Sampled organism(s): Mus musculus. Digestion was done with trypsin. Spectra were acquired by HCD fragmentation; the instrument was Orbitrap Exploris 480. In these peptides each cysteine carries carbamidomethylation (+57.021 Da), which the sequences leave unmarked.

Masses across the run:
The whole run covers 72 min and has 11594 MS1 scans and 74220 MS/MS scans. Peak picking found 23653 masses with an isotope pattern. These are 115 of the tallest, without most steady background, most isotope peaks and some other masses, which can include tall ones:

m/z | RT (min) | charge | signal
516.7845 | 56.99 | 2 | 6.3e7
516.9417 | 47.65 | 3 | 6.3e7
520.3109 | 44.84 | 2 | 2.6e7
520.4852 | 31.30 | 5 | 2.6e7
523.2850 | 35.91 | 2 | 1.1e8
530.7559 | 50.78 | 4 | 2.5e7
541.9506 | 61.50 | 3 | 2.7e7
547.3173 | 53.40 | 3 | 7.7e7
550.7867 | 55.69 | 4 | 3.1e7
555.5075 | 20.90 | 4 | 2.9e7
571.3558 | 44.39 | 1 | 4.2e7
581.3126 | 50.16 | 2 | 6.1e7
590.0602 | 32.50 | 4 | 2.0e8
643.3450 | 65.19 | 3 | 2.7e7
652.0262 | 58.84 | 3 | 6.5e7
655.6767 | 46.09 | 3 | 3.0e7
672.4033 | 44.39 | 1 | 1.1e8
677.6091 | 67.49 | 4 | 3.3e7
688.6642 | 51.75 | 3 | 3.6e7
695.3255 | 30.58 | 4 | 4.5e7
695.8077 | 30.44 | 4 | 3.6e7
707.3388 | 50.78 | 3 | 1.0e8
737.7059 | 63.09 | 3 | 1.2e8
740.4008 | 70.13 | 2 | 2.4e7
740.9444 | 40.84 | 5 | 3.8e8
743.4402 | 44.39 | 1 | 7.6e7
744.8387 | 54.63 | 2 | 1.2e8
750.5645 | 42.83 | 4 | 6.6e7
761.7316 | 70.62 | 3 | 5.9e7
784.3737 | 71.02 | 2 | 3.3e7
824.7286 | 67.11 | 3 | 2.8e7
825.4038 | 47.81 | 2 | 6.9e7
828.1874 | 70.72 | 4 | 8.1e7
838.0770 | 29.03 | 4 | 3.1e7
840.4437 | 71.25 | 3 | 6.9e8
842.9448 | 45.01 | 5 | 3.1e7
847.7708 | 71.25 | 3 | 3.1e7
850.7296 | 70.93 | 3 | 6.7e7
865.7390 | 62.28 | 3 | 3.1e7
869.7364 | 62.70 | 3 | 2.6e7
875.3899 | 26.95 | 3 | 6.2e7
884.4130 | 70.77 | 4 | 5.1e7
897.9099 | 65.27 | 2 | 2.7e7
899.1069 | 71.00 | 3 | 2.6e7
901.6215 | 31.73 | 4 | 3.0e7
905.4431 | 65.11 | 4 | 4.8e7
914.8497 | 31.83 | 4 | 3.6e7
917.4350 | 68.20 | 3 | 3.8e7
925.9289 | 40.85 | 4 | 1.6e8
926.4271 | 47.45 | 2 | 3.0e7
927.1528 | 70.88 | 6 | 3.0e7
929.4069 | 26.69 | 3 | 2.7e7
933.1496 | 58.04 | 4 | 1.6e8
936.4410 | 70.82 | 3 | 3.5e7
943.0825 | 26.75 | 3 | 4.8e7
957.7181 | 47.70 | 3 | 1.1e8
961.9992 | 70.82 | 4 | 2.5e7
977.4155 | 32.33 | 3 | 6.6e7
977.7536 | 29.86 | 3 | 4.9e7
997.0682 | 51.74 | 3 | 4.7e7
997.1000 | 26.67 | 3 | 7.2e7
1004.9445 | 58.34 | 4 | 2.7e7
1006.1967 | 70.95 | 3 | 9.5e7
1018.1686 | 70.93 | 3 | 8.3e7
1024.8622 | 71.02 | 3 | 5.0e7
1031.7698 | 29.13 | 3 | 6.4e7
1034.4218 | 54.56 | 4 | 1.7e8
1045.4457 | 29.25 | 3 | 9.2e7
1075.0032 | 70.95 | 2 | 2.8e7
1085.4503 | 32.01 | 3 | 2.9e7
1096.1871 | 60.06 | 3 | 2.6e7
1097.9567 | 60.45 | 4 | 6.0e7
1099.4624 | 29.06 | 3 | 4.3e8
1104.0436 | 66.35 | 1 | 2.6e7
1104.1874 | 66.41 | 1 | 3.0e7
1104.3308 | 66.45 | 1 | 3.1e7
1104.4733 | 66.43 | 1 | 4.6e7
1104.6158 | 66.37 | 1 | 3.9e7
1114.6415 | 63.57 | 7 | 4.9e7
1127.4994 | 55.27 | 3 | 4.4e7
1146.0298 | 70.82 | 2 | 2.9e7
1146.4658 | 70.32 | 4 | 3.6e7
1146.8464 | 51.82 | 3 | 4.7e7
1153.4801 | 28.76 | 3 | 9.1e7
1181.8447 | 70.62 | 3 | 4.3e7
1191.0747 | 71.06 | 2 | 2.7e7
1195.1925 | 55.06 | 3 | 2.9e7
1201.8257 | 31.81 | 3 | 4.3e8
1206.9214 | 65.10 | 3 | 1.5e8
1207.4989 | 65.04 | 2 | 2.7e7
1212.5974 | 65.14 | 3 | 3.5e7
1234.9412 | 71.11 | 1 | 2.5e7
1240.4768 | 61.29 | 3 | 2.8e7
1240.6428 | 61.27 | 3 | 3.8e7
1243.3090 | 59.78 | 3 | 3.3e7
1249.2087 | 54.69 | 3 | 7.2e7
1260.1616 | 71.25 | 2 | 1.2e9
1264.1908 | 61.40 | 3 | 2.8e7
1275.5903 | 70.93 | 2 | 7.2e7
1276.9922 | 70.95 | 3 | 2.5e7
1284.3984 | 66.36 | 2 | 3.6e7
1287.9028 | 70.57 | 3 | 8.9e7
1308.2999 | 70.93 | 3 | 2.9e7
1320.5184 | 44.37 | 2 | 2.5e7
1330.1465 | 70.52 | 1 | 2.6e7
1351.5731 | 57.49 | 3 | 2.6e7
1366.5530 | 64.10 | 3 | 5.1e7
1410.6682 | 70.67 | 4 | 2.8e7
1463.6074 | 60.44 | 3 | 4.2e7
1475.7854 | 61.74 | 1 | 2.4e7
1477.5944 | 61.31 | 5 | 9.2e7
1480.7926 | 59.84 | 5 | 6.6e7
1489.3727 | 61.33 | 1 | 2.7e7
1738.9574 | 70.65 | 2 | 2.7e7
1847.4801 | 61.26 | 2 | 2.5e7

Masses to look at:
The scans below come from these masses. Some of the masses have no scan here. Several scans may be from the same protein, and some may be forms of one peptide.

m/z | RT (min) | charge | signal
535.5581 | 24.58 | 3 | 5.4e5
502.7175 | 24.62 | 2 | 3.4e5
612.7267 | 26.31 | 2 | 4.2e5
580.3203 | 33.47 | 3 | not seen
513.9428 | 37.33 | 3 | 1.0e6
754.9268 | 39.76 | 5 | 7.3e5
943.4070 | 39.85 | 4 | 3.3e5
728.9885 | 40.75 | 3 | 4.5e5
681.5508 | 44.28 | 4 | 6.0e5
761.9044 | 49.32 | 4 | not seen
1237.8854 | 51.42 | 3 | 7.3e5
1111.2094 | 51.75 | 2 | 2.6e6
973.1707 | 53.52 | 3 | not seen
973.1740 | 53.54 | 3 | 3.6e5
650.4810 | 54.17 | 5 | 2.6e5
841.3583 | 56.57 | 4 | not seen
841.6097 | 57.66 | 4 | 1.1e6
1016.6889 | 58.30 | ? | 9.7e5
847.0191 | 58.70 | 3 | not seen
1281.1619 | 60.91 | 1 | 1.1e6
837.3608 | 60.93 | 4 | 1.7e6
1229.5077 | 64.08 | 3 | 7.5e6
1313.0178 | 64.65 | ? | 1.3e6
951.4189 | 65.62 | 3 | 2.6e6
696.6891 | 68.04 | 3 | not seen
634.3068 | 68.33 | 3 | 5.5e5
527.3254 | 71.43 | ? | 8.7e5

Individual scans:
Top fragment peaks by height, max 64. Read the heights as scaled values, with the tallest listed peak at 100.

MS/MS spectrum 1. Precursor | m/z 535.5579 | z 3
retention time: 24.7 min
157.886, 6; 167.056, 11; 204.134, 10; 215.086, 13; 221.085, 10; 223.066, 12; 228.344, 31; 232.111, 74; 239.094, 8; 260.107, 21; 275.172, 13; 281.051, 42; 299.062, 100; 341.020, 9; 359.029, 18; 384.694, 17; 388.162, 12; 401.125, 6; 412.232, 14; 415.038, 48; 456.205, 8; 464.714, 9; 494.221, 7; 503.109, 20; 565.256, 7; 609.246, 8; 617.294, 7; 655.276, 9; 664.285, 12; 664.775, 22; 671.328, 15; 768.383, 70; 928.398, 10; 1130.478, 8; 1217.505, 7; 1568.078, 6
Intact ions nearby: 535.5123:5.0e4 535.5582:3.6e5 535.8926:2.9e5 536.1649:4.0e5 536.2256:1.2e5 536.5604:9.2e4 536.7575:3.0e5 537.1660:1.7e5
Sequences that fit:
1. CVQSSDCPCVHAGK (0.99)
Source protein: von Willebrand factor (Vwf, Q8CIZ8)
Fragment assignments:
157.886, 6 none; 167.056, 11 none; 204.134, 10 y2; 215.086, 13 none; 221.085, 10 none; 223.066, 12 none; 228.344, 31 none; 232.111, 74 a2; 239.094, 8 none; 260.107, 21 b2; 275.172, 13 y3; 281.051, 42 none; 299.062, 100 none; 341.020, 9 none; 359.029, 18 none; 384.694, 17 y7++; 388.162, 12 b3; 401.125, 6 none; 412.232, 14 y4; 415.038, 48 none; 456.205, 8 y8-NH3++; 464.714, 9 y8++; 494.221, 7 internal-PCVH; 503.109, 20 none; 565.256, 7 internal-PCVHA; 609.246, 8 y11++; 617.294, 7 none; 655.276, 9 none; 664.285, 12 y12-H2O++; 664.775, 22 y12-NH3++; 671.328, 15 y6; 768.383, 70 y7; 928.398, 10 y8; 1130.478, 8 y10; 1217.505, 7 y11; 1568.078, 6 none

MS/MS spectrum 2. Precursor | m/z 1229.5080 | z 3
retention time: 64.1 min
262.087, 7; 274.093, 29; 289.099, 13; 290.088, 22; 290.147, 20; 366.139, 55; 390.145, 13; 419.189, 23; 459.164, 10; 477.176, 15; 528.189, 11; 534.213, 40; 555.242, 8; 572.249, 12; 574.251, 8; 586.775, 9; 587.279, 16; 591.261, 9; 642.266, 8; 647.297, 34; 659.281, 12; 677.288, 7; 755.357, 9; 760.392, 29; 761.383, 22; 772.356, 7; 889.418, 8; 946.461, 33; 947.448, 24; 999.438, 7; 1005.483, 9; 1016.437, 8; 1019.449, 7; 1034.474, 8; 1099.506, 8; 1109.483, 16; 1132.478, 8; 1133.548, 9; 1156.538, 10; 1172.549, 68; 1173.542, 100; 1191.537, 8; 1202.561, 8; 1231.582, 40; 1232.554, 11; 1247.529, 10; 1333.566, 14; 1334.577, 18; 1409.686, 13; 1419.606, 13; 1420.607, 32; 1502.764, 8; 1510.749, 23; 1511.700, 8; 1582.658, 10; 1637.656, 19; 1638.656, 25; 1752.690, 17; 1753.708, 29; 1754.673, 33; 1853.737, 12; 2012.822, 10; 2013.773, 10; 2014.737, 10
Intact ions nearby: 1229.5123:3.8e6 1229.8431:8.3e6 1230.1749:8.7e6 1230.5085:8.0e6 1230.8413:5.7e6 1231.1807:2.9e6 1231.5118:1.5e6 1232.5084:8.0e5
Sequences that fit:
1. TCQSLSINEVCQQQCVDGCSCPEGELLDEDR (0.90)
Source protein: von Willebrand factor (Vwf, Q8CIZ8)
Fragment assignments:
262.087, 7 b2; 274.093, 29 none; 289.099, 13 none; 290.088, 22 none; 290.147, 20 y2; 366.139, 55 none; 390.145, 13 b3; 419.189, 23 y3; 459.164, 10 b4-H2O; 477.176, 15 b4; 528.189, 11 none; 534.213, 40 y4; 555.242, 8 none; 572.249, 12 b5-H2O; 574.251, 8 none; 586.775, 9 y10++; 587.279, 16 none; 591.261, 9 none; 642.266, 8 none; 647.297, 34 y5; 659.281, 12 b6-H2O; 677.288, 7 b6; 755.357, 9 none; 760.392, 29 y6; 761.383, 22 none; 772.356, 7 b7-H2O; 889.418, 8 y7; 946.461, 33 y8; 947.448, 24 none; 999.438, 7 none; 1005.483, 9 none; 1016.437, 8 b9-NH3; 1019.449, 7 none; 1034.474, 8 none; 1099.506, 8 none; 1109.483, 16 none; 1132.478, 8 none; 1133.548, 9 none; 1156.538, 10 none; 1172.549, 68 y10; 1173.542, 100 none; 1191.537, 8 none; 1202.561, 8 none; 1231.582, 40 none; 1232.554, 11 none; 1247.529, 10 none; 1333.566, 14 none; 1334.577, 18 none; 1409.686, 13 none; 1419.606, 13 y12; 1420.607, 32 b12; 1502.764, 8 none; 1510.749, 23 none; 1511.700, 8 none; 1582.658, 10 none; 1637.656, 19 none; 1638.656, 25 none; 1752.690, 17 none; 1753.708, 29 none; 1754.673, 33 none; 1853.737, 12 none; 2012.822, 10 none; 2013.773, 10 none; 2014.737, 10 none

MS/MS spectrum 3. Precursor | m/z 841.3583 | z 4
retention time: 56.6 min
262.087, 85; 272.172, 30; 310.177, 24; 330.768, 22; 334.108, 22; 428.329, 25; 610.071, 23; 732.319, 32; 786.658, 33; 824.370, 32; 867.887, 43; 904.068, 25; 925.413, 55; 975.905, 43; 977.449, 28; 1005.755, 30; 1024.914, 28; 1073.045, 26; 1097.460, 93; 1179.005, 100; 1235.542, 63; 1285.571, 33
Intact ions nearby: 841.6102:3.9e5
Sequences that fit:
1. TCAQEGM(+15.99)VLYGWTDHSACRPACPAGMEYK (0.90)
Source protein: von Willebrand factor (Vwf, Q8CIZ8)
Fragment assignments:
262.087, 85 b2; 272.172, 30 none; 310.177, 24 y2; 330.768, 22 none; 334.108, 22 internal-EGM(+15.99); 428.329, 25 none; 610.071, 23 none; 732.319, 32 none; 786.658, 33 none; 824.370, 32 none; 867.887, 43 y15++; 904.068, 25 none; 925.413, 55 none; 975.905, 43 y17++; 977.449, 28 none; 1005.755, 30 none; 1024.914, 28 none; 1073.045, 26 none; 1097.460, 93 y19++; 1179.005, 100 y20++; 1235.542, 63 y21++; 1285.571, 33 none

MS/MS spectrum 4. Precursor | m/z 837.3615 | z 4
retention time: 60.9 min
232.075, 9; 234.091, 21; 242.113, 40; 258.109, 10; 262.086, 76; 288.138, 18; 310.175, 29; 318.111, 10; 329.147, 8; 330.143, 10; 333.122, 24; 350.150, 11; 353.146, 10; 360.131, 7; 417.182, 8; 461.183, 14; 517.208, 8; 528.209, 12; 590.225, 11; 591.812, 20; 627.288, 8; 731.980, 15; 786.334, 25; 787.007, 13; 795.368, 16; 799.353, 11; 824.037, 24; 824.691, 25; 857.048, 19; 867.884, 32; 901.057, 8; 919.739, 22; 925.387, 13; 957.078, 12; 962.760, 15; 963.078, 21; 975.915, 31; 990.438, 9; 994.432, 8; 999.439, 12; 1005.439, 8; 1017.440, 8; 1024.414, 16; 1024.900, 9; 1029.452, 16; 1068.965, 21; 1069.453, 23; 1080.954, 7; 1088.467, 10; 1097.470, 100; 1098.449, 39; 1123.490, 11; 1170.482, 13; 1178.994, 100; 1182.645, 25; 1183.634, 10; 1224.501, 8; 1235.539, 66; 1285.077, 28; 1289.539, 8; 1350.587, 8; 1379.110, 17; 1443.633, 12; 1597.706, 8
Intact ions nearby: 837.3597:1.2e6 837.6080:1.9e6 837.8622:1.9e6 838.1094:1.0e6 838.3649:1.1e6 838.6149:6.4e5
Relative to scan 3, the neutral mass is about 15.99 Da lighter. The peaks in common include that scan's b2, y2, y15++, y17++, y19++, y20++ and y21++.
Sequences that fit:
1. TCAQEGMVLYGWTDHSACRPACPAGMEYK (0.99)
Source protein: von Willebrand factor (Vwf, Q8CIZ8)
Fragment assignments:
232.075, 9 internal-CA; 234.091, 21 a2; 242.113, 40 none; 258.109, 10 internal-QE; 262.086, 76 b2; 288.138, 18 internal-GMV; 310.175, 29 y2; 318.111, 10 internal-EGM; 329.147, 8 internal-AQE; 330.143, 10 none; 333.122, 24 b3; 350.150, 11 none; 353.146, 10 none; 360.131, 7 internal-CAQ; 417.182, 8 internal-EGMV; 461.183, 14 b4; 517.208, 8 none; 528.209, 12 none; 590.225, 11 b5; 591.812, 20 none; 627.288, 8 y5; 731.980, 15 y19+++; 786.334, 25 y20+++; 787.007, 13 none; 795.368, 16 y7; 799.353, 11 y14++; 824.037, 24 y21+++; 824.691, 25 none; 857.048, 19 y22+++; 867.884, 32 y15++; 901.057, 8 none; 919.739, 22 y24+++; 925.387, 13 y16++; 957.078, 12 none; 962.760, 15 y25+++; 963.078, 21 none; 975.915, 31 y17++; 990.438, 9 b9; 994.432, 8 none; 999.439, 12 none; 1005.439, 8 y26+++; 1017.440, 8 none; 1024.414, 16 none; 1024.900, 9 none; 1029.452, 16 none; 1068.965, 21 y18++; 1069.453, 23 none; 1080.954, 7 none; 1088.467, 10 y19-H2O++; 1097.470, 100 y19++; 1098.449, 39 none; 1123.490, 11 y10; 1170.482, 13 y20-NH3++; 1178.994, 100 y20++; 1182.645, 25 none; 1183.634, 10 none; 1224.501, 8 none; 1235.539, 66 y21++; 1285.077, 28 y22++; 1289.539, 8 none; 1350.587, 8 y23++; 1379.110, 17 y24++; 1443.633, 12 y25++; 1597.706, 8 y14

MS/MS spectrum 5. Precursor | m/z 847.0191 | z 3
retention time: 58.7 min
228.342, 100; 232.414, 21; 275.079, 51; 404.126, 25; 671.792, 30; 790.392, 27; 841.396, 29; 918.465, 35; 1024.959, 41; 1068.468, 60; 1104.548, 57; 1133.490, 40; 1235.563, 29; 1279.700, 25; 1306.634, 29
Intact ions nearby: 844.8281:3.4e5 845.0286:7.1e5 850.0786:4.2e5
Sequences that fit:
1. NCESSSGDMHQAMWEQCQLLK (0.90)
Source protein: von Willebrand factor (Vwf, Q8CIZ8)
Fragment assignments:
228.342, 100 none; 232.414, 21 none; 275.079, 51 b2; 404.126, 25 b3; 671.792, 30 none; 790.392, 27 none; 841.396, 29 none; 918.465, 35 y7; 1024.959, 41 y17++; 1068.468, 60 y18++; 1104.548, 57 y8; 1133.490, 40 none; 1235.563, 29 none; 1279.700, 25 none; 1306.634, 29 y10

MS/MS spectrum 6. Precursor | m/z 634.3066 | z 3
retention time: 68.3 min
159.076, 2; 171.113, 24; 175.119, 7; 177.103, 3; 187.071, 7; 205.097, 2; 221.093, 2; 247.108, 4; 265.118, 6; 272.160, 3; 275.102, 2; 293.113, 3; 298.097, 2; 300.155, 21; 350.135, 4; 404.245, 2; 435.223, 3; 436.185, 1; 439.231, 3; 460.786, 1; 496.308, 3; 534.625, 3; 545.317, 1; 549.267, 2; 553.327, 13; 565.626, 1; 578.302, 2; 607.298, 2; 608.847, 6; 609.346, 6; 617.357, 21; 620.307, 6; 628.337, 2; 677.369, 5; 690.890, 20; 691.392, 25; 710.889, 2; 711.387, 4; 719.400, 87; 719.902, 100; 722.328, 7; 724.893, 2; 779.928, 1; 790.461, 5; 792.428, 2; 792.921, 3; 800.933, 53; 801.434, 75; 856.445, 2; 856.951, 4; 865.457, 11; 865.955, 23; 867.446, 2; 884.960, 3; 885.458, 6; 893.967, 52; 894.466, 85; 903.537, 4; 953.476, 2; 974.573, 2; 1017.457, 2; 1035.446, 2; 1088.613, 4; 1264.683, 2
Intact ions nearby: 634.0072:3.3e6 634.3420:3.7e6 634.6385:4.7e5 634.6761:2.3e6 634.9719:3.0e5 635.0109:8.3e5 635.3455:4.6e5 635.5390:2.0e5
Sequences that fit:
1. CHPLVDPESFVALCEK (0.90)
Source protein: von Willebrand factor (Vwf, Q8CIZ8)
Fragment assignments:
159.076, 2 none; 171.113, 24 none; 175.119, 7 none; 177.103, 3 none; 187.071, 7 none; 205.097, 2 none; 221.093, 2 none; 247.108, 4 none; 265.118, 6 none; 272.160, 3 none; 275.102, 2 none; 293.113, 3 none; 298.097, 2 b2; 300.155, 21 none; 350.135, 4 none; 404.245, 2 none; 435.223, 3 none; 436.185, 1 y3; 439.231, 3 none; 460.786, 1 none; 496.308, 3 none; 534.625, 3 none; 545.317, 1 none; 549.267, 2 y4; 553.327, 13 none; 565.626, 1 none; 578.302, 2 none; 607.298, 2 b5; 608.847, 6 none; 609.346, 6 none; 617.357, 21 none; 620.307, 6 y5; 628.337, 2 none; 677.369, 5 none; 690.890, 20 none; 691.392, 25 none; 710.889, 2 none; 711.387, 4 none; 719.400, 87 none; 719.902, 100 none; 722.328, 7 b6; 724.893, 2 none; 779.928, 1 none; 790.461, 5 none; 792.428, 2 none; 792.921, 3 none; 800.933, 53 none; 801.434, 75 none; 856.445, 2 none; 856.951, 4 none; 865.457, 11 none; 865.955, 23 none; 867.446, 2 none; 884.960, 3 none; 885.458, 6 none; 893.967, 52 none; 894.466, 85 none; 903.537, 4 none; 953.476, 2 y8; 974.573, 2 none; 1017.457, 2 b9-H2O; 1035.446, 2 b9; 1088.613, 4 none; 1264.683, 2 none

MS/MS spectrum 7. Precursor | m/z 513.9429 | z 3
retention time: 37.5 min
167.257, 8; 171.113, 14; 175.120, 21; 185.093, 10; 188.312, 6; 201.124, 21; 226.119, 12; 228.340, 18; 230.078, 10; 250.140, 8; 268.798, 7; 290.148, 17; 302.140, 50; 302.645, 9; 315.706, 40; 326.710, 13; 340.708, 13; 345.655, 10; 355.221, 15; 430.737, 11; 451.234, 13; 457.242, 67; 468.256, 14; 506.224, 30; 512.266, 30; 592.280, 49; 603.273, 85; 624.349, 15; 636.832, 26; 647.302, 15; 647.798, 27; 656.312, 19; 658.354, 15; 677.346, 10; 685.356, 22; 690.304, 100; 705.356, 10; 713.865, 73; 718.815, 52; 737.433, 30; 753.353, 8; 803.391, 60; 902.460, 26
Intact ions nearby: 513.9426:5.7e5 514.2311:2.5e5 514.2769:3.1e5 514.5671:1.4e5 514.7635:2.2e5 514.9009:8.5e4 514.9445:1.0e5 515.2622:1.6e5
Sequences that fit:
1. LGPAGNKVISPSEDR (0.99)
Source protein: Protein kinase C (Prkca, Q4VA93)
Fragment assignments:
167.257, 8 none; 171.113, 14 b2; 175.120, 21 y1; 185.093, 10 internal-SP; 188.312, 6 none; 201.124, 21 internal-IS; 226.119, 12 internal-GPA; 228.340, 18 none; 230.078, 10 none; 250.140, 8 none; 268.798, 7 none; 290.148, 17 y2; 302.140, 50 y5++; 302.645, 9 none; 315.706, 40 none; 326.710, 13 none; 340.708, 13 none; 345.655, 10 y6++; 355.221, 15 none; 430.737, 11 none; 451.234, 13 none; 457.242, 67 y13+++; 468.256, 14 internal-PAGNK; 506.224, 30 y4; 512.266, 30 none; 592.280, 49 none; 603.273, 85 y5; 624.349, 15 none; 636.832, 26 y12++; 647.302, 15 none; 647.798, 27 none; 656.312, 19 none; 658.354, 15 none; 677.346, 10 none; 685.356, 22 y13++; 690.304, 100 y6; 705.356, 10 y14-NH3++; 713.865, 73 y14++; 718.815, 52 none; 737.433, 30 b8; 753.353, 8 none; 803.391, 60 y7; 902.460, 26 y8

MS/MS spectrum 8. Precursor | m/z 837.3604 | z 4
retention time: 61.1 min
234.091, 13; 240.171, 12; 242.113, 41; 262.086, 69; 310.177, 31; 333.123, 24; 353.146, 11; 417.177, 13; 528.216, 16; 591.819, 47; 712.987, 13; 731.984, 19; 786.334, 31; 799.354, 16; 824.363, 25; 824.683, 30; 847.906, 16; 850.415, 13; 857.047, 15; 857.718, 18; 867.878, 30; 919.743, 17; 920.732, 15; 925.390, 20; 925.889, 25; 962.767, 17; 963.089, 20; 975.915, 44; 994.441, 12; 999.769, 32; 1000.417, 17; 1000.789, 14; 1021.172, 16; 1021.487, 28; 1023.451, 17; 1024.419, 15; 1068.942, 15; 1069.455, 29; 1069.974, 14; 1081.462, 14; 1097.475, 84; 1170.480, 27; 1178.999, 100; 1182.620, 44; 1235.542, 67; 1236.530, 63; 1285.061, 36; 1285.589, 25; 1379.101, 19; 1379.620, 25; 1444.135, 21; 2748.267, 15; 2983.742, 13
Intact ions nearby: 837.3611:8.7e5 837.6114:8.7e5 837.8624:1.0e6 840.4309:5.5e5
Same precursor as scan 4 and at about the same time. Shared peaks include scan 4's y20++, y20+++, y21++, y22++, y22+++, y24++, y24+++ and y25+++.
Sequences that fit:
1. TCAQEGMVLYGWTDHSACRPACPAGMEYK (0.99)
Source protein: von Willebrand factor (Vwf, Q8CIZ8)
Fragment assignments:
234.091, 13 a2; 240.171, 12 none; 242.113, 41 none; 262.086, 69 b2; 310.177, 31 y2; 333.123, 24 b3; 353.146, 11 none; 417.177, 13 internal-EGMV; 528.216, 16 none; 591.819, 47 none; 712.987, 13 none; 731.984, 19 y19+++; 786.334, 31 y20+++; 799.354, 16 y14++; 824.363, 25 none; 824.683, 30 none; 847.906, 16 none; 850.415, 13 none; 857.047, 15 y22+++; 857.718, 18 none; 867.878, 30 y15++; 919.743, 17 y24+++; 920.732, 15 none; 925.390, 20 y16++; 925.889, 25 y16++ isotope; 962.767, 17 y25+++; 963.089, 20 none; 975.915, 44 y17++; 994.441, 12 none; 999.769, 32 none; 1000.417, 17 none; 1000.789, 14 none; 1021.172, 16 none; 1021.487, 28 none; 1023.451, 17 none; 1024.419, 15 none; 1068.942, 15 y18++; 1069.455, 29 none; 1069.974, 14 none; 1081.462, 14 none; 1097.475, 84 y19++; 1170.480, 27 y20-NH3++; 1178.999, 100 y20++; 1182.620, 44 none; 1235.542, 67 y21++; 1236.530, 63 none; 1285.061, 36 y22++; 1285.589, 25 none; 1379.101, 19 y24++; 1379.620, 25 none; 1444.135, 21 none; 2748.267, 15 none; 2983.742, 13 none

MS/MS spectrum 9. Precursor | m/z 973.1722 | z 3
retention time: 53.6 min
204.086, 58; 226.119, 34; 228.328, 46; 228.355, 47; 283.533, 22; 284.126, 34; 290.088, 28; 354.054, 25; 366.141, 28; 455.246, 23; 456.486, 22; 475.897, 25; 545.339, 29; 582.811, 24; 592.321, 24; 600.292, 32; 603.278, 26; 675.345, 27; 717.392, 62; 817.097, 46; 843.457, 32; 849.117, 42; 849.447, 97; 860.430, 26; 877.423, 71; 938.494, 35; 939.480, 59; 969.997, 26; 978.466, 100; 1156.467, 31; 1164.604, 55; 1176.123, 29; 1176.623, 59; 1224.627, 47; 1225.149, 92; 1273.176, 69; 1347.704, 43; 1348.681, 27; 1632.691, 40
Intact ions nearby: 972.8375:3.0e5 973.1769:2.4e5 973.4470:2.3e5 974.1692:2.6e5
Sequences that fit:
1. DVSAPPPVSKPPAPTQPSPQPQ(+0.98)IPCPAR (0.70)
2. DVSAPPPVSKPPAPTQPSPQ(+0.98)PQIPCPAR (0.15)
Source protein: Pyruvate dehydrogenase protein X component, mitochondrial (Pdhx, Q8BKZ9)
Fragment assignments for the first candidate:
204.086, 58 none; 226.119, 34 none; 228.328, 46 none; 228.355, 47 none; 283.533, 22 none; 284.126, 34 b3-H2O; 290.088, 28 none; 354.054, 25 none; 366.141, 28 none; 455.246, 23 none; 456.486, 22 none; 475.897, 25 none; 545.339, 29 none; 582.811, 24 none; 592.321, 24 none; 600.292, 32 y5; 603.278, 26 none; 675.345, 27 none; 717.392, 62 none; 817.097, 46 none; 843.457, 32 none; 849.117, 42 none; 849.447, 97 none; 860.430, 26 none; 877.423, 71 none; 938.494, 35 none; 939.480, 59 y8; 969.997, 26 none; 978.466, 100 none; 1156.467, 31 none; 1164.604, 55 none; 1176.123, 29 y22++; 1176.623, 59 y22++ isotope; 1224.627, 47 none; 1225.149, 92 none; 1273.176, 69 y24++; 1347.704, 43 none; 1348.681, 27 y12; 1632.691, 40 none

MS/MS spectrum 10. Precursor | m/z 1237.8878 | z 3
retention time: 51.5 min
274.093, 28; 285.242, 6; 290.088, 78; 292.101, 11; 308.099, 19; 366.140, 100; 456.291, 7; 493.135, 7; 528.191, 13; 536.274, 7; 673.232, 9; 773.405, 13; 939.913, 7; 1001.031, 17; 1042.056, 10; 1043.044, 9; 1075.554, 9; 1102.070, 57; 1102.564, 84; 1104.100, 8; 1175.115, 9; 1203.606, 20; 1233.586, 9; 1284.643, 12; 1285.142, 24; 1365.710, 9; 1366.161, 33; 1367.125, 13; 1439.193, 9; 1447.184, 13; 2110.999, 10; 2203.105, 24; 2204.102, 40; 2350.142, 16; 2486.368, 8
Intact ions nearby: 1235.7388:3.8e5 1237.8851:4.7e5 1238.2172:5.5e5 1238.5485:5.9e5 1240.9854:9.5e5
Sequences that fit: no confident match

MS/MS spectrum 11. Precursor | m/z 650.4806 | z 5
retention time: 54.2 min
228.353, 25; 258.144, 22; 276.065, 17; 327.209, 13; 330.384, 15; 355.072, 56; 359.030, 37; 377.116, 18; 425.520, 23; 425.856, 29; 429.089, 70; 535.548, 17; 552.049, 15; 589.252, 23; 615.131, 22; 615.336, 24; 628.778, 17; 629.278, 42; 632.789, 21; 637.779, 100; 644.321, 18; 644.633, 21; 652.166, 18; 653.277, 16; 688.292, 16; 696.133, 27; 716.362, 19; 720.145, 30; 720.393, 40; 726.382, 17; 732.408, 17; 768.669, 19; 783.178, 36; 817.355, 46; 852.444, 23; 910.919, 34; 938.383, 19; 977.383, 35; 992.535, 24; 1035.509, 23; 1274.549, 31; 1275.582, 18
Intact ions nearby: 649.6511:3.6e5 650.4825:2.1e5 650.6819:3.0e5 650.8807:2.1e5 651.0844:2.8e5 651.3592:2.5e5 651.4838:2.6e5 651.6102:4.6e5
Sequences that fit:
1. CDTCDMNVHKQCVINVPSLCGMDHTEK (0.90)
Source protein: Protein kinase C (Prkca, Q4VA93)
Fragment assignments:
228.353, 25 none; 258.144, 22 y2-H2O; 276.065, 17 b2; 327.209, 13 none; 330.384, 15 none; 355.072, 56 none; 359.030, 37 none; 377.116, 18 b3; 425.520, 23 y11+++; 425.856, 29 y11+++ isotope; 429.089, 70 none; 535.548, 17 none; 552.049, 15 none; 589.252, 23 y10++; 615.131, 22 none; 615.336, 24 none; 628.778, 17 y11-H2O++; 629.278, 42 none; 632.789, 21 none; 637.779, 100 y11++; 644.321, 18 none; 644.633, 21 none; 652.166, 18 b5; 653.277, 16 none; 688.292, 16 none; 696.133, 27 none; 716.362, 19 none; 720.145, 30 none; 720.393, 40 none; 726.382, 17 none; 732.408, 17 none; 768.669, 19 none; 783.178, 36 none; 817.355, 46 y7; 852.444, 23 none; 910.919, 34 none; 938.383, 19 b15++; 977.383, 35 y8; 992.535, 24 none; 1035.509, 23 none; 1274.549, 31 y11; 1275.582, 18 none

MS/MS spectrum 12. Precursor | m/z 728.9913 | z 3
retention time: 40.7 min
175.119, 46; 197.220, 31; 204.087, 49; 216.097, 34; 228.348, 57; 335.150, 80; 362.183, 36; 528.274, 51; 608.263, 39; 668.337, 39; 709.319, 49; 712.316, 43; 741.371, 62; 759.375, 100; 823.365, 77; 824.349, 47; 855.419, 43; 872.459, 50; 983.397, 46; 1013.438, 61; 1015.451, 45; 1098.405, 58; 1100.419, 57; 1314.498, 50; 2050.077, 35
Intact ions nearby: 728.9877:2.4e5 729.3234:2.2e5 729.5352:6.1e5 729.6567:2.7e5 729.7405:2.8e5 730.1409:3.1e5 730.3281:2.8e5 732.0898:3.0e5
Sequences that fit:
1. RYPPGTSLSQDCNTCICR (0.99)
Source protein: von Willebrand factor (Vwf, Q8CIZ8)
Fragment assignments:
175.119, 46 y1; 197.220, 31 none; 204.087, 49 none; 216.097, 34 internal-SQ; 228.348, 57 none; 335.150, 80 y2; 362.183, 36 none; 528.274, 51 none; 608.263, 39 y4; 668.337, 39 none; 709.319, 49 y5; 712.316, 43 none; 741.371, 62 b7-H2O; 759.375, 100 b7; 823.365, 77 y6; 824.349, 47 none; 855.419, 43 b8-NH3; 872.459, 50 b8; 983.397, 46 y7; 1013.438, 61 none; 1015.451, 45 none; 1098.405, 58 y8; 1100.419, 57 none; 1314.498, 50 none; 2050.077, 35 none

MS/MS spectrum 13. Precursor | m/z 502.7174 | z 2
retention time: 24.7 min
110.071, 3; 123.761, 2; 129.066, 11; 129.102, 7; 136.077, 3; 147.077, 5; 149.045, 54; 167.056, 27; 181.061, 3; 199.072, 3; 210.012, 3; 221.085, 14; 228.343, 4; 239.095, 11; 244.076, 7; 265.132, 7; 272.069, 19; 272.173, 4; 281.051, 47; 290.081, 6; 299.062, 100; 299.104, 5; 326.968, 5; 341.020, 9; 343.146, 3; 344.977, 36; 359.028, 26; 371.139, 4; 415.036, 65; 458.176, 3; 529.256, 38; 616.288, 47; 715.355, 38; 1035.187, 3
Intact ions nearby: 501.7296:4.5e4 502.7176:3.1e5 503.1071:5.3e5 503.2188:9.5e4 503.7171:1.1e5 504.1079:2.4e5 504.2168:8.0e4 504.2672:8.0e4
Sequences that fit:
1. ECVSPCPR (0.98)
Source protein: von Willebrand factor (Vwf, Q8CIZ8)
Fragment assignments:
110.071, 3 none; 123.761, 2 none; 129.066, 11 none; 129.102, 7 none; 136.077, 3 none; 147.077, 5 none; 149.045, 54 none; 167.056, 27 none; 181.061, 3 none; 199.072, 3 none; 210.012, 3 none; 221.085, 14 none; 228.343, 4 none; 239.095, 11 none; 244.076, 7 none; 265.132, 7 y4++; 272.069, 19 b2-H2O; 272.173, 4 y2; 281.051, 47 none; 290.081, 6 b2; 299.062, 100 none; 299.104, 5 none; 326.968, 5 none; 341.020, 9 none; 343.146, 3 none; 344.977, 36 none; 359.028, 26 none; 371.139, 4 b3-H2O; 415.036, 65 none; 458.176, 3 none; 529.256, 38 y4; 616.288, 47 y5; 715.355, 38 y6; 1035.187, 3 none

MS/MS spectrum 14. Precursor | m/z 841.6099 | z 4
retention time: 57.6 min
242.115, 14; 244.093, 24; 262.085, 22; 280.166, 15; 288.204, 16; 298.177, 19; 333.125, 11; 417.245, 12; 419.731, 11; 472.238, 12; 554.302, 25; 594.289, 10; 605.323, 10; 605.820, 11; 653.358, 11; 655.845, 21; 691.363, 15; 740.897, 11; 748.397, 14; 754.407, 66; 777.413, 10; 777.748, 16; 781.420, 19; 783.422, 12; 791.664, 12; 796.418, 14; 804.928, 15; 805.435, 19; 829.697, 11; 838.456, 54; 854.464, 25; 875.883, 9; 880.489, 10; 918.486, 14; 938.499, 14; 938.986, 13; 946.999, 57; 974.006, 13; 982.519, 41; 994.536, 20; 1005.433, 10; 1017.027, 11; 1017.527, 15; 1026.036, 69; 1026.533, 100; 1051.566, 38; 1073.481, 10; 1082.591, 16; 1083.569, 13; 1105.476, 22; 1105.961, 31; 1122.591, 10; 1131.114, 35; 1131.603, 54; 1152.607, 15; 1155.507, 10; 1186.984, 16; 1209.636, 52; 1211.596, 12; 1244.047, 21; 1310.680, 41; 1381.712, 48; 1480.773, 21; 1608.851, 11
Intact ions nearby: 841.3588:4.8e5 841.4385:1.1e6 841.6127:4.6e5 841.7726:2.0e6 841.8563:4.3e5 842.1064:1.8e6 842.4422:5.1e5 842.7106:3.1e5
Sequences that fit:
1. TCAQEGMVLYGWTDHSACRPACPAGM(+15.99)EYK as its M+1 isotope (0.25)
Source protein: von Willebrand factor (Vwf, Q8CIZ8), if the peptide is right
Fragment assignments:
242.115, 14 none; 244.093, 24 none; 262.085, 22 b2; 280.166, 15 none; 288.204, 16 none; 298.177, 19 none; 333.125, 11 b3; 417.245, 12 none; 419.731, 11 none; 472.238, 12 none; 554.302, 25 none; 594.289, 10 none; 605.323, 10 none; 605.820, 11 none; 653.358, 11 none; 655.845, 21 none; 691.363, 15 none; 740.897, 11 none; 748.397, 14 none; 754.407, 66 none; 777.413, 10 none; 777.748, 16 none; 781.420, 19 none; 783.422, 12 none; 791.664, 12 y20+++; 796.418, 14 none; 804.928, 15 none; 805.435, 19 none; 829.697, 11 none; 838.456, 54 none; 854.464, 25 none; 875.883, 9 y15++; 880.489, 10 none; 918.486, 14 none; 938.499, 14 none; 938.986, 13 none; 946.999, 57 none; 974.006, 13 none; 982.519, 41 none; 994.536, 20 none; 1005.433, 10 none; 1017.027, 11 none; 1017.527, 15 none; 1026.036, 69 none; 1026.533, 100 none; 1051.566, 38 none; 1073.481, 10 none; 1082.591, 16 none; 1083.569, 13 none; 1105.476, 22 y19++; 1105.961, 31 none; 1122.591, 10 none; 1131.114, 35 none; 1131.603, 54 none; 1152.607, 15 none; 1155.507, 10 none; 1186.984, 16 y20++; 1209.636, 52 none; 1211.596, 12 none; 1244.047, 21 none; 1310.680, 41 none; 1381.712, 48 none; 1480.773, 21 none; 1608.851, 11 none

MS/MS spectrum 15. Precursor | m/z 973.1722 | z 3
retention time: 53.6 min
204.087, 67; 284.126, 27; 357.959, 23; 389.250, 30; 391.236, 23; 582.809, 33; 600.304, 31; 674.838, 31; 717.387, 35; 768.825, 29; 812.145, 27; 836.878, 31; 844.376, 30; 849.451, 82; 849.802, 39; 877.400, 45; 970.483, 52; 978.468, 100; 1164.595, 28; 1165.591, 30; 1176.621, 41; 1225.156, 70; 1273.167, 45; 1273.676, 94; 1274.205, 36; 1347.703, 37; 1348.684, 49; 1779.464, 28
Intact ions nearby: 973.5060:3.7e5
Sequences that fit:
1. DVSAPPPVSKPPAPTQPSPQPQ(+0.98)IPCPAR (0.35)
2. DVSAPPPVSKPPAPTQPSPQ(+0.98)PQIPCPAR (0.25)
Source protein: Pyruvate dehydrogenase protein X component, mitochondrial (Pdhx, Q8BKZ9), if the peptide is right
Fragment assignments for the first candidate:
204.087, 67 none; 284.126, 27 b3-H2O; 357.959, 23 none; 389.250, 30 none; 391.236, 23 internal-PPPV; 582.809, 33 y10++; 600.304, 31 y5; 674.838, 31 y12++; 717.387, 35 none; 768.825, 29 none; 812.145, 27 none; 836.878, 31 none; 844.376, 30 none; 849.451, 82 none; 849.802, 39 none; 877.400, 45 none; 970.483, 52 y18++; 978.468, 100 none; 1164.595, 28 y10; 1165.591, 30 y10 isotope; 1176.621, 41 none; 1225.156, 70 none; 1273.167, 45 y24++; 1273.676, 94 y24++ isotope; 1274.205, 36 none; 1347.703, 37 none; 1348.684, 49 y12; 1779.464, 28 none

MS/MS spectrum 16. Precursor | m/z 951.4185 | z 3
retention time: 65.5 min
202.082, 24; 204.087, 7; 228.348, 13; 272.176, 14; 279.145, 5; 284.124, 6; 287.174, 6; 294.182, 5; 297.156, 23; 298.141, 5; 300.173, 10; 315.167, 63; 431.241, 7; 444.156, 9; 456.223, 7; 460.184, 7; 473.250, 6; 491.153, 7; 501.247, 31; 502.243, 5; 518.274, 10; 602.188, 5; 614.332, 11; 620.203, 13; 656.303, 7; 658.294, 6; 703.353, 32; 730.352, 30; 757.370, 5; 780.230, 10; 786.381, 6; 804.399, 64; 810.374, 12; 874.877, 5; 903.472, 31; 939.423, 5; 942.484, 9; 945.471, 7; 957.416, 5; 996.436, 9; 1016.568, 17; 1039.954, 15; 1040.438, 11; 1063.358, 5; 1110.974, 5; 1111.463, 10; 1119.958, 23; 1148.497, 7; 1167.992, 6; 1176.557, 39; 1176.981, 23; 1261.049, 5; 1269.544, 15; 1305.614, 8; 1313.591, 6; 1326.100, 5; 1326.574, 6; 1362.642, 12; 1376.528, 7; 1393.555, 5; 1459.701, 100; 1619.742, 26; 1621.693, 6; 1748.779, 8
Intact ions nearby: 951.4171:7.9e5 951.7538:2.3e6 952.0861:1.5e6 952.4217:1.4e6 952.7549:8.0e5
Sequences that fit:
1. NSLWICSNEECPGECLVTGQSHFK (0.99)
Source protein: von Willebrand factor (Vwf, Q8CIZ8)
Fragment assignments:
202.082, 24 b2; 204.087, 7 none; 228.348, 13 none; 272.176, 14 internal-LW-CO; 279.145, 5 none; 284.124, 6 internal-PGE; 287.174, 6 a3; 294.182, 5 y2; 297.156, 23 b3-H2O; 298.141, 5 b3-NH3; 300.173, 10 internal-LW; 315.167, 63 b3; 431.241, 7 y3; 444.156, 9 internal-ECPG; 456.223, 7 none; 460.184, 7 internal-GECL; 473.250, 6 a4; 491.153, 7 none; 501.247, 31 b4; 502.243, 5 none; 518.274, 10 y4; 602.188, 5 none; 614.332, 11 b5; 620.203, 13 none; 656.303, 7 none; 658.294, 6 none; 703.353, 32 y6; 730.352, 30 y13++; 757.370, 5 none; 780.230, 10 none; 786.381, 6 y7-H2O; 804.399, 64 y7; 810.374, 12 y14++; 874.877, 5 none; 903.472, 31 y8; 939.423, 5 y16++; 942.484, 9 none; 945.471, 7 none; 957.416, 5 b8-H2O; 996.436, 9 y17++; 1016.568, 17 y9; 1039.954, 15 y18++; 1040.438, 11 none; 1063.358, 5 none; 1110.974, 5 y19-H2O++; 1111.463, 10 y19-NH3++; 1119.958, 23 y19++; 1148.497, 7 none; 1167.992, 6 y20-NH3++; 1176.557, 39 none; 1176.981, 23 none; 1261.049, 5 y21-NH3++; 1269.544, 15 y21++; 1305.614, 8 y11; 1313.591, 6 none; 1326.100, 5 y22++; 1326.574, 6 none; 1362.642, 12 y12; 1376.528, 7 b11-NH3; 1393.555, 5 b11; 1459.701, 100 y13; 1619.742, 26 y14; 1621.693, 6 none; 1748.779, 8 y15

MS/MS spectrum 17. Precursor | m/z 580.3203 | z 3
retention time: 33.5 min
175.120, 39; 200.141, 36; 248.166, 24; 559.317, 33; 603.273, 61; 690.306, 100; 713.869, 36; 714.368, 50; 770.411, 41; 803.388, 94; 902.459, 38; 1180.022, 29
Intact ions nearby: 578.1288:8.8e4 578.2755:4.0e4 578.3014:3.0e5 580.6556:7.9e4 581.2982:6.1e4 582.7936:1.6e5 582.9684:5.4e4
Against scan 7, the neutral mass is about 199.13 Da heavier. Recurring here: scan 7's y1, y5, y6, y7, y8 and y14++.
Sequences that fit:
1. AKLGPAGNKVISPSEDR (0.90)
Source protein: Protein kinase C (Prkca, Q4VA93)
Fragment assignments:
175.120, 39 y1; 200.141, 36 b2; 248.166, 24 none; 559.317, 33 none; 603.273, 61 y5; 690.306, 100 y6; 713.869, 36 y14++; 714.368, 50 y14++ isotope; 770.411, 41 y15++; 803.388, 94 y7; 902.459, 38 y8; 1180.022, 29 none

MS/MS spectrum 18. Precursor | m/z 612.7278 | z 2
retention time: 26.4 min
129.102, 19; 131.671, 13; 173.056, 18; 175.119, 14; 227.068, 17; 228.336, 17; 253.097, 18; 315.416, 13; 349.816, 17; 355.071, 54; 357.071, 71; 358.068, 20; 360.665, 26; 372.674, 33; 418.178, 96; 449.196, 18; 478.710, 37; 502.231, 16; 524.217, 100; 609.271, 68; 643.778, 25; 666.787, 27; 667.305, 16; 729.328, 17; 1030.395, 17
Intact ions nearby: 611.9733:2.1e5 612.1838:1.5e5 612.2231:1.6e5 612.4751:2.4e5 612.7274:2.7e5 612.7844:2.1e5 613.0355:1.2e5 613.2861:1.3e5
Sequences that fit: none found

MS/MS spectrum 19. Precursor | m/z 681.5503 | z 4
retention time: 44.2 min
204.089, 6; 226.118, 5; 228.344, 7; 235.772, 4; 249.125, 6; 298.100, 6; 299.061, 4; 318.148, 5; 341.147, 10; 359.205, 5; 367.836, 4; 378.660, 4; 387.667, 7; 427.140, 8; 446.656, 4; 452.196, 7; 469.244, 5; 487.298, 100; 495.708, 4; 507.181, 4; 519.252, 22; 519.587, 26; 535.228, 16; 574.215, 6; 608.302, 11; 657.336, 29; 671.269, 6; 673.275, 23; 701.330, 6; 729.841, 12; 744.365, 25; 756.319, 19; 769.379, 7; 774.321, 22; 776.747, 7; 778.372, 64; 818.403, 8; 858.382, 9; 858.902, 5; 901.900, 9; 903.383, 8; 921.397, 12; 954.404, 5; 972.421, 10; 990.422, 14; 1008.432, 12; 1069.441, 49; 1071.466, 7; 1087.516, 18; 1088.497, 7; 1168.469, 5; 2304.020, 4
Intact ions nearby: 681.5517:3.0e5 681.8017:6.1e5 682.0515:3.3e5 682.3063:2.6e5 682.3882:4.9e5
Sequences that fit:
1. CHEFVTFSCPGADKGPDTDDPRSK (0.99)
Source protein: Protein kinase C (Prkca, Q4VA93)
Fragment assignments:
204.089, 6 none; 226.118, 5 internal-PGA; 228.344, 7 none; 235.772, 4 none; 249.125, 6 internal-TF; 298.100, 6 b2; 299.061, 4 none; 318.148, 5 none; 341.147, 10 internal-PGAD; 359.205, 5 none; 367.836, 4 none; 378.660, 4 b6-H2O++; 387.667, 7 b6++; 427.140, 8 b3; 446.656, 4 none; 452.196, 7 b7-H2O++; 469.244, 5 internal-PGADK; 487.298, 100 y4; 495.708, 4 b8-H2O++; 507.181, 4 none; 519.252, 22 y15+++; 519.587, 26 y15+++ isotope; 535.228, 16 none; 574.215, 6 b4; 608.302, 11 y11++; 657.336, 29 none; 671.269, 6 none; 673.275, 23 b5; 701.330, 6 y13++; 729.841, 12 y14++; 744.365, 25 none; 756.319, 19 b6-H2O; 769.379, 7 y15-H2O++; 774.321, 22 b6; 776.747, 7 none; 778.372, 64 y15++; 818.403, 8 y7; 858.382, 9 y16++; 858.902, 5 none; 901.900, 9 y17++; 903.383, 8 b7-H2O; 921.397, 12 b7; 954.404, 5 none; 972.421, 10 none; 990.422, 14 b8-H2O; 1008.432, 12 b8; 1069.441, 49 none; 1071.466, 7 none; 1087.516, 18 y10; 1088.497, 7 none; 1168.469, 5 b9; 2304.020, 4 none

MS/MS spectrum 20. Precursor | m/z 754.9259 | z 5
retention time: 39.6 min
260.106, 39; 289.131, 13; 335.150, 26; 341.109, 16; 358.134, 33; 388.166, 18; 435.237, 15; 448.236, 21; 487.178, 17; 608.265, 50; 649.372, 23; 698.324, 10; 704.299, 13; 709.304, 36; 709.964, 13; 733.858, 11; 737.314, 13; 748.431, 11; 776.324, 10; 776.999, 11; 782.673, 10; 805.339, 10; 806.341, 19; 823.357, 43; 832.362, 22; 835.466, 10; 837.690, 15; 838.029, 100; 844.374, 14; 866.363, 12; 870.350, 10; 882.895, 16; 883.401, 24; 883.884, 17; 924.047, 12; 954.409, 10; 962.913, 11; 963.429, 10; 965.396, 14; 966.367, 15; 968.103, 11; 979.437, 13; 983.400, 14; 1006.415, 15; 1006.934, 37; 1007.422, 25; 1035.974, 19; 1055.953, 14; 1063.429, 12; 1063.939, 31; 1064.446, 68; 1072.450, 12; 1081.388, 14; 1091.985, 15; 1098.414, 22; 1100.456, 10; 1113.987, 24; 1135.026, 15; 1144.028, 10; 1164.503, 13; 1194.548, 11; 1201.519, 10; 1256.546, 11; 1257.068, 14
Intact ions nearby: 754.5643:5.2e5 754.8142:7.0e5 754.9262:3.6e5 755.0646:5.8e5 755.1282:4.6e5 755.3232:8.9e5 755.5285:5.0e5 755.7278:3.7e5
Against scan 12, the neutral mass is about 1585.64 Da heavier. The peaks in common include scan 12's y2, y4, y6 and y8.
Sequences that fit:
1. CVQSSDCPCVHAGKRYPPGTSLSQDCNTCICR (0.90)
Source protein: von Willebrand factor (Vwf, Q8CIZ8)
Fragment assignments:
260.106, 39 b2; 289.131, 13 none; 335.150, 26 y2; 341.109, 16 none; 358.134, 33 none; 388.166, 18 b3; 435.237, 15 none; 448.236, 21 y3; 487.178, 17 none; 608.265, 50 y4; 649.372, 23 none; 698.324, 10 none; 704.299, 13 none; 709.304, 36 none; 709.964, 13 none; 733.858, 11 none; 737.314, 13 none; 748.431, 11 none; 776.324, 10 none; 776.999, 11 none; 782.673, 10 none; 805.339, 10 y6-H2O; 806.341, 19 none; 823.357, 43 y6; 832.362, 22 none; 835.466, 10 none; 837.690, 15 none; 838.029, 100 none; 844.374, 14 none; 866.363, 12 none; 870.350, 10 none; 882.895, 16 none; 883.401, 24 none; 883.884, 17 none; 924.047, 12 none; 954.409, 10 none; 962.913, 11 none; 963.429, 10 none; 965.396, 14 none; 966.367, 15 y7-NH3; 968.103, 11 none; 979.437, 13 none; 983.400, 14 none; 1006.415, 15 y17-NH3++; 1006.934, 37 none; 1007.422, 25 none; 1035.974, 19 none; 1055.953, 14 none; 1063.429, 12 none; 1063.939, 31 none; 1064.446, 68 none; 1072.450, 12 none; 1081.388, 14 y8-NH3; 1091.985, 15 none; 1098.414, 22 y8; 1100.456, 10 none; 1113.987, 24 none; 1135.026, 15 none; 1144.028, 10 none; 1164.503, 13 b21-NH3++; 1194.548, 11 none; 1201.519, 10 none; 1256.546, 11 none; 1257.068, 14 none

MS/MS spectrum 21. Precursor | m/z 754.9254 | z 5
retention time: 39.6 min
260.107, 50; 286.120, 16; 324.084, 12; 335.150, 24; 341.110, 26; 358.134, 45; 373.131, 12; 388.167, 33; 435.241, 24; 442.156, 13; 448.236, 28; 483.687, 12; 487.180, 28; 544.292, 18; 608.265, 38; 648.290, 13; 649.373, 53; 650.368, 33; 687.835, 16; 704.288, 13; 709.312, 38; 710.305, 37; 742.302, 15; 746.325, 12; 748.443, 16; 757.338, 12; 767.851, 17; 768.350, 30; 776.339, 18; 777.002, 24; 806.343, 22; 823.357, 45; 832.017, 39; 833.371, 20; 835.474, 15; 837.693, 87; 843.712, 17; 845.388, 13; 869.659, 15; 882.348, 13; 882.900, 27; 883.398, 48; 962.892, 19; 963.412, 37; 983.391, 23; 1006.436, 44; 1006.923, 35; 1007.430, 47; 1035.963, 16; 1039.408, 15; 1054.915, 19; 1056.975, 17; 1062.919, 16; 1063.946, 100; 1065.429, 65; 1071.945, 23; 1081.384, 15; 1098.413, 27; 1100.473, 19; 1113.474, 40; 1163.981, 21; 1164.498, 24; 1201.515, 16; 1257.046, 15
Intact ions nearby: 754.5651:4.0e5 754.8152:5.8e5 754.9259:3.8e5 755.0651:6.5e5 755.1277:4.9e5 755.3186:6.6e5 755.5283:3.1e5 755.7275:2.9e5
Same precursor as scan 20 and at about the same time. Shared peaks include that scan's b2, b3, y2, y3, y4, y6 and y8.
Sequences that fit:
1. CVQSSDCPCVHAGKRYPPGTSLSQDCNTCICR (0.90)
Source protein: von Willebrand factor (Vwf, Q8CIZ8)
Fragment assignments:
260.107, 50 b2; 286.120, 16 none; 324.084, 12 none; 335.150, 24 y2; 341.110, 26 none; 358.134, 45 none; 373.131, 12 none; 388.167, 33 b3; 435.241, 24 none; 442.156, 13 none; 448.236, 28 y3; 483.687, 12 y7-NH3++; 487.180, 28 none; 544.292, 18 none; 608.265, 38 y4; 648.290, 13 none; 649.373, 53 none; 650.368, 33 none; 687.835, 16 none; 704.288, 13 none; 709.312, 38 y5; 710.305, 37 none; 742.302, 15 none; 746.325, 12 none; 748.443, 16 none; 757.338, 12 none; 767.851, 17 none; 768.350, 30 none; 776.339, 18 none; 777.002, 24 none; 806.343, 22 y6-NH3; 823.357, 45 y6; 832.017, 39 none; 833.371, 20 none; 835.474, 15 none; 837.693, 87 none; 843.712, 17 none; 845.388, 13 none; 869.659, 15 none; 882.348, 13 none; 882.900, 27 none; 883.398, 48 none; 962.892, 19 none; 963.412, 37 none; 983.391, 23 y7; 1006.436, 44 y17-NH3++; 1006.923, 35 none; 1007.430, 47 none; 1035.963, 16 none; 1039.408, 15 none; 1054.915, 19 none; 1056.975, 17 none; 1062.919, 16 none; 1063.946, 100 none; 1065.429, 65 none; 1071.945, 23 none; 1081.384, 15 y8-NH3; 1098.413, 27 y8; 1100.473, 19 none; 1113.474, 40 none; 1163.981, 21 none; 1164.498, 24 b21-NH3++; 1201.515, 16 none; 1257.046, 15 none

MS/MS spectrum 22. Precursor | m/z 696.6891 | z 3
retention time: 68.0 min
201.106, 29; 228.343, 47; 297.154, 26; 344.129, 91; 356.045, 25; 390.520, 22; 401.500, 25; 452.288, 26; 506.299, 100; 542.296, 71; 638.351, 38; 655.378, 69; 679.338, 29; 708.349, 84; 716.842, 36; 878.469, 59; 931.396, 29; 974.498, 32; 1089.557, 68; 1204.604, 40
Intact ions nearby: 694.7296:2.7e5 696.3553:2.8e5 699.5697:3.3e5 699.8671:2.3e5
Sequences that fit:
1. DAKNLIPMDPNGLSDPYVK as its M+1 isotope (0.90)
Source protein: Protein kinase C (Prkca, Q4VA93)
Fragment assignments:
201.106, 29 none; 228.343, 47 none; 297.154, 26 b3-H2O; 344.129, 91 internal-PMD; 356.045, 25 none; 390.520, 22 none; 401.500, 25 none; 452.288, 26 none; 506.299, 100 y4; 542.296, 71 b5; 638.351, 38 b6-NH3; 655.378, 69 b6; 679.338, 29 none; 708.349, 84 y6; 716.842, 36 y13++; 878.469, 59 y8; 931.396, 29 none; 974.498, 32 y9-H2O; 1089.557, 68 y10; 1204.604, 40 y11

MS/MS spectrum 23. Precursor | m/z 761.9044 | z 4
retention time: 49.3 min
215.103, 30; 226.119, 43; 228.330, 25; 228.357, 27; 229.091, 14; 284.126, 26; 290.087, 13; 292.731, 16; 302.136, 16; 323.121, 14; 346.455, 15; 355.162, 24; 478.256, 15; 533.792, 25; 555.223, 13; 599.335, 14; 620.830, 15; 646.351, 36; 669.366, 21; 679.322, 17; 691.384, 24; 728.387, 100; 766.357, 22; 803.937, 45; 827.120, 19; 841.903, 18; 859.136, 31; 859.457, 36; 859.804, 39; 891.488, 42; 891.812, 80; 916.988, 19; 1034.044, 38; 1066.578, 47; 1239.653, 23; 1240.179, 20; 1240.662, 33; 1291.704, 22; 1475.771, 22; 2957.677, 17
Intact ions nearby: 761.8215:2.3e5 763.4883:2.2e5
Sequences that fit:
1. DVSAPPPVSKPPAPTQPSPQPQIPCPARK (0.90)
Source protein: Pyruvate dehydrogenase protein X component, mitochondrial (Pdhx, Q8BKZ9)
Fragment assignments:
215.103, 30 b2; 226.119, 43 internal-QP; 228.330, 25 none; 228.357, 27 none; 229.091, 14 none; 284.126, 26 b3-H2O; 290.087, 13 none; 292.731, 16 none; 302.136, 16 b3; 323.121, 14 none; 346.455, 15 none; 355.162, 24 b4-H2O; 478.256, 15 none; 533.792, 25 y9++; 555.223, 13 none; 599.335, 14 none; 620.830, 15 none; 646.351, 36 y11++; 669.366, 21 none; 679.322, 17 none; 691.384, 24 none; 728.387, 100 y6; 766.357, 22 none; 803.937, 45 none; 827.120, 19 none; 841.903, 18 none; 859.136, 31 y24+++; 859.457, 36 none; 859.804, 39 none; 891.488, 42 y25+++; 891.812, 80 none; 916.988, 19 b19-H2O++; 1034.044, 38 y19++; 1066.578, 47 y9; 1239.653, 23 y23++; 1240.179, 20 none; 1240.662, 33 none; 1291.704, 22 y11; 1475.771, 22 y13; 2957.677, 17 none

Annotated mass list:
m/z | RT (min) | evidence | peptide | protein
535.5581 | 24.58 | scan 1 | CVQSSDCPCVHAGK | Vwf
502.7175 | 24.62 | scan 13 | ECVSPCPR | Vwf
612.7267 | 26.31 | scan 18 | not assigned | -
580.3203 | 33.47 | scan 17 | AKLGPAGNKVISPSEDR | Prkca
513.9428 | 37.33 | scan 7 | LGPAGNKVISPSEDR | Prkca
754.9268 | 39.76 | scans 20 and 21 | CVQSSDCPCVHAGKRYPPGTSLSQDCNTCICR | Vwf
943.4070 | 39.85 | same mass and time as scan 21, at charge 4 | CVQSSDCPCVHAGKRYPPGTSLSQDCNTCICR | Vwf
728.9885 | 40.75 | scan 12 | RYPPGTSLSQDCNTCICR | Vwf
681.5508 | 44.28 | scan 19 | CHEFVTFSCPGADKGPDTDDPRSK | Prkca
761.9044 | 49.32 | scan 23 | DVSAPPPVSKPPAPTQPSPQPQIPCPARK | Pdhx
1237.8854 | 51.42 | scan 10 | not assigned | -
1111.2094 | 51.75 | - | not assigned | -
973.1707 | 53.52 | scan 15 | DVSAPPPVSKPPAPTQPSPQPQ(+0.98)IPCPAR (only a guess) | Pdhx, if the peptide is right
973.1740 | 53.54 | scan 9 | DVSAPPPVSKPPAPTQPSPQPQ(+0.98)IPCPAR (site uncertain) | Pdhx
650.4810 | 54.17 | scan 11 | CDTCDMNVHKQCVINVPSLCGMDHTEK | Prkca
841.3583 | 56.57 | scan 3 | TCAQEGM(+15.99)VLYGWTDHSACRPACPAGMEYK | Vwf
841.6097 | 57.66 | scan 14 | TCAQEGMVLYGWTDHSACRPACPAGM(+15.99)EYK as its M+1 isotope (only a guess) | Vwf, if the peptide is right
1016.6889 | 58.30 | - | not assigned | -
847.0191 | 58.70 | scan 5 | NCESSSGDMHQAMWEQCQLLK | Vwf
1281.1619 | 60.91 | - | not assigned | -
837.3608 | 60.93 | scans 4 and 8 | TCAQEGMVLYGWTDHSACRPACPAGMEYK | Vwf
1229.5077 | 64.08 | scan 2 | TCQSLSINEVCQQQCVDGCSCPEGELLDEDR | Vwf
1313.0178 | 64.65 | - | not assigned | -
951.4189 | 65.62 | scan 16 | NSLWICSNEECPGECLVTGQSHFK | Vwf
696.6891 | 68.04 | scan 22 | DAKNLIPMDPNGLSDPYVK as its M+1 isotope | Prkca
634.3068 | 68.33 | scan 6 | CHPLVDPESFVALCEK | Vwf
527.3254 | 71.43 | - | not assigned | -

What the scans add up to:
- Scans 1, 2, 3, 4, 5, 6, 8, 12, 13, 16, 20 and 21: 9 peptides of von Willebrand factor (Vwf, Q8CIZ8). These scans cover residues 209-229, 237-252 and 274-397 of its 2813 residues. Scan 14 may belong here too.
- Scans 7, 11, 17, 19 and 22: 5 peptides of Protein kinase C (Prkca, Q4VA93). These scans cover residues 78-101, 132-158, 179-197 and 308-324 of its 672 residues.
- Scans 9 and 23: 2 peptides of Pyruvate dehydrogenase protein X component, mitochondrial (Pdhx, Q8BKZ9). These scans cover residues 146-174 of its 501 residues. Scan 15 may belong here too.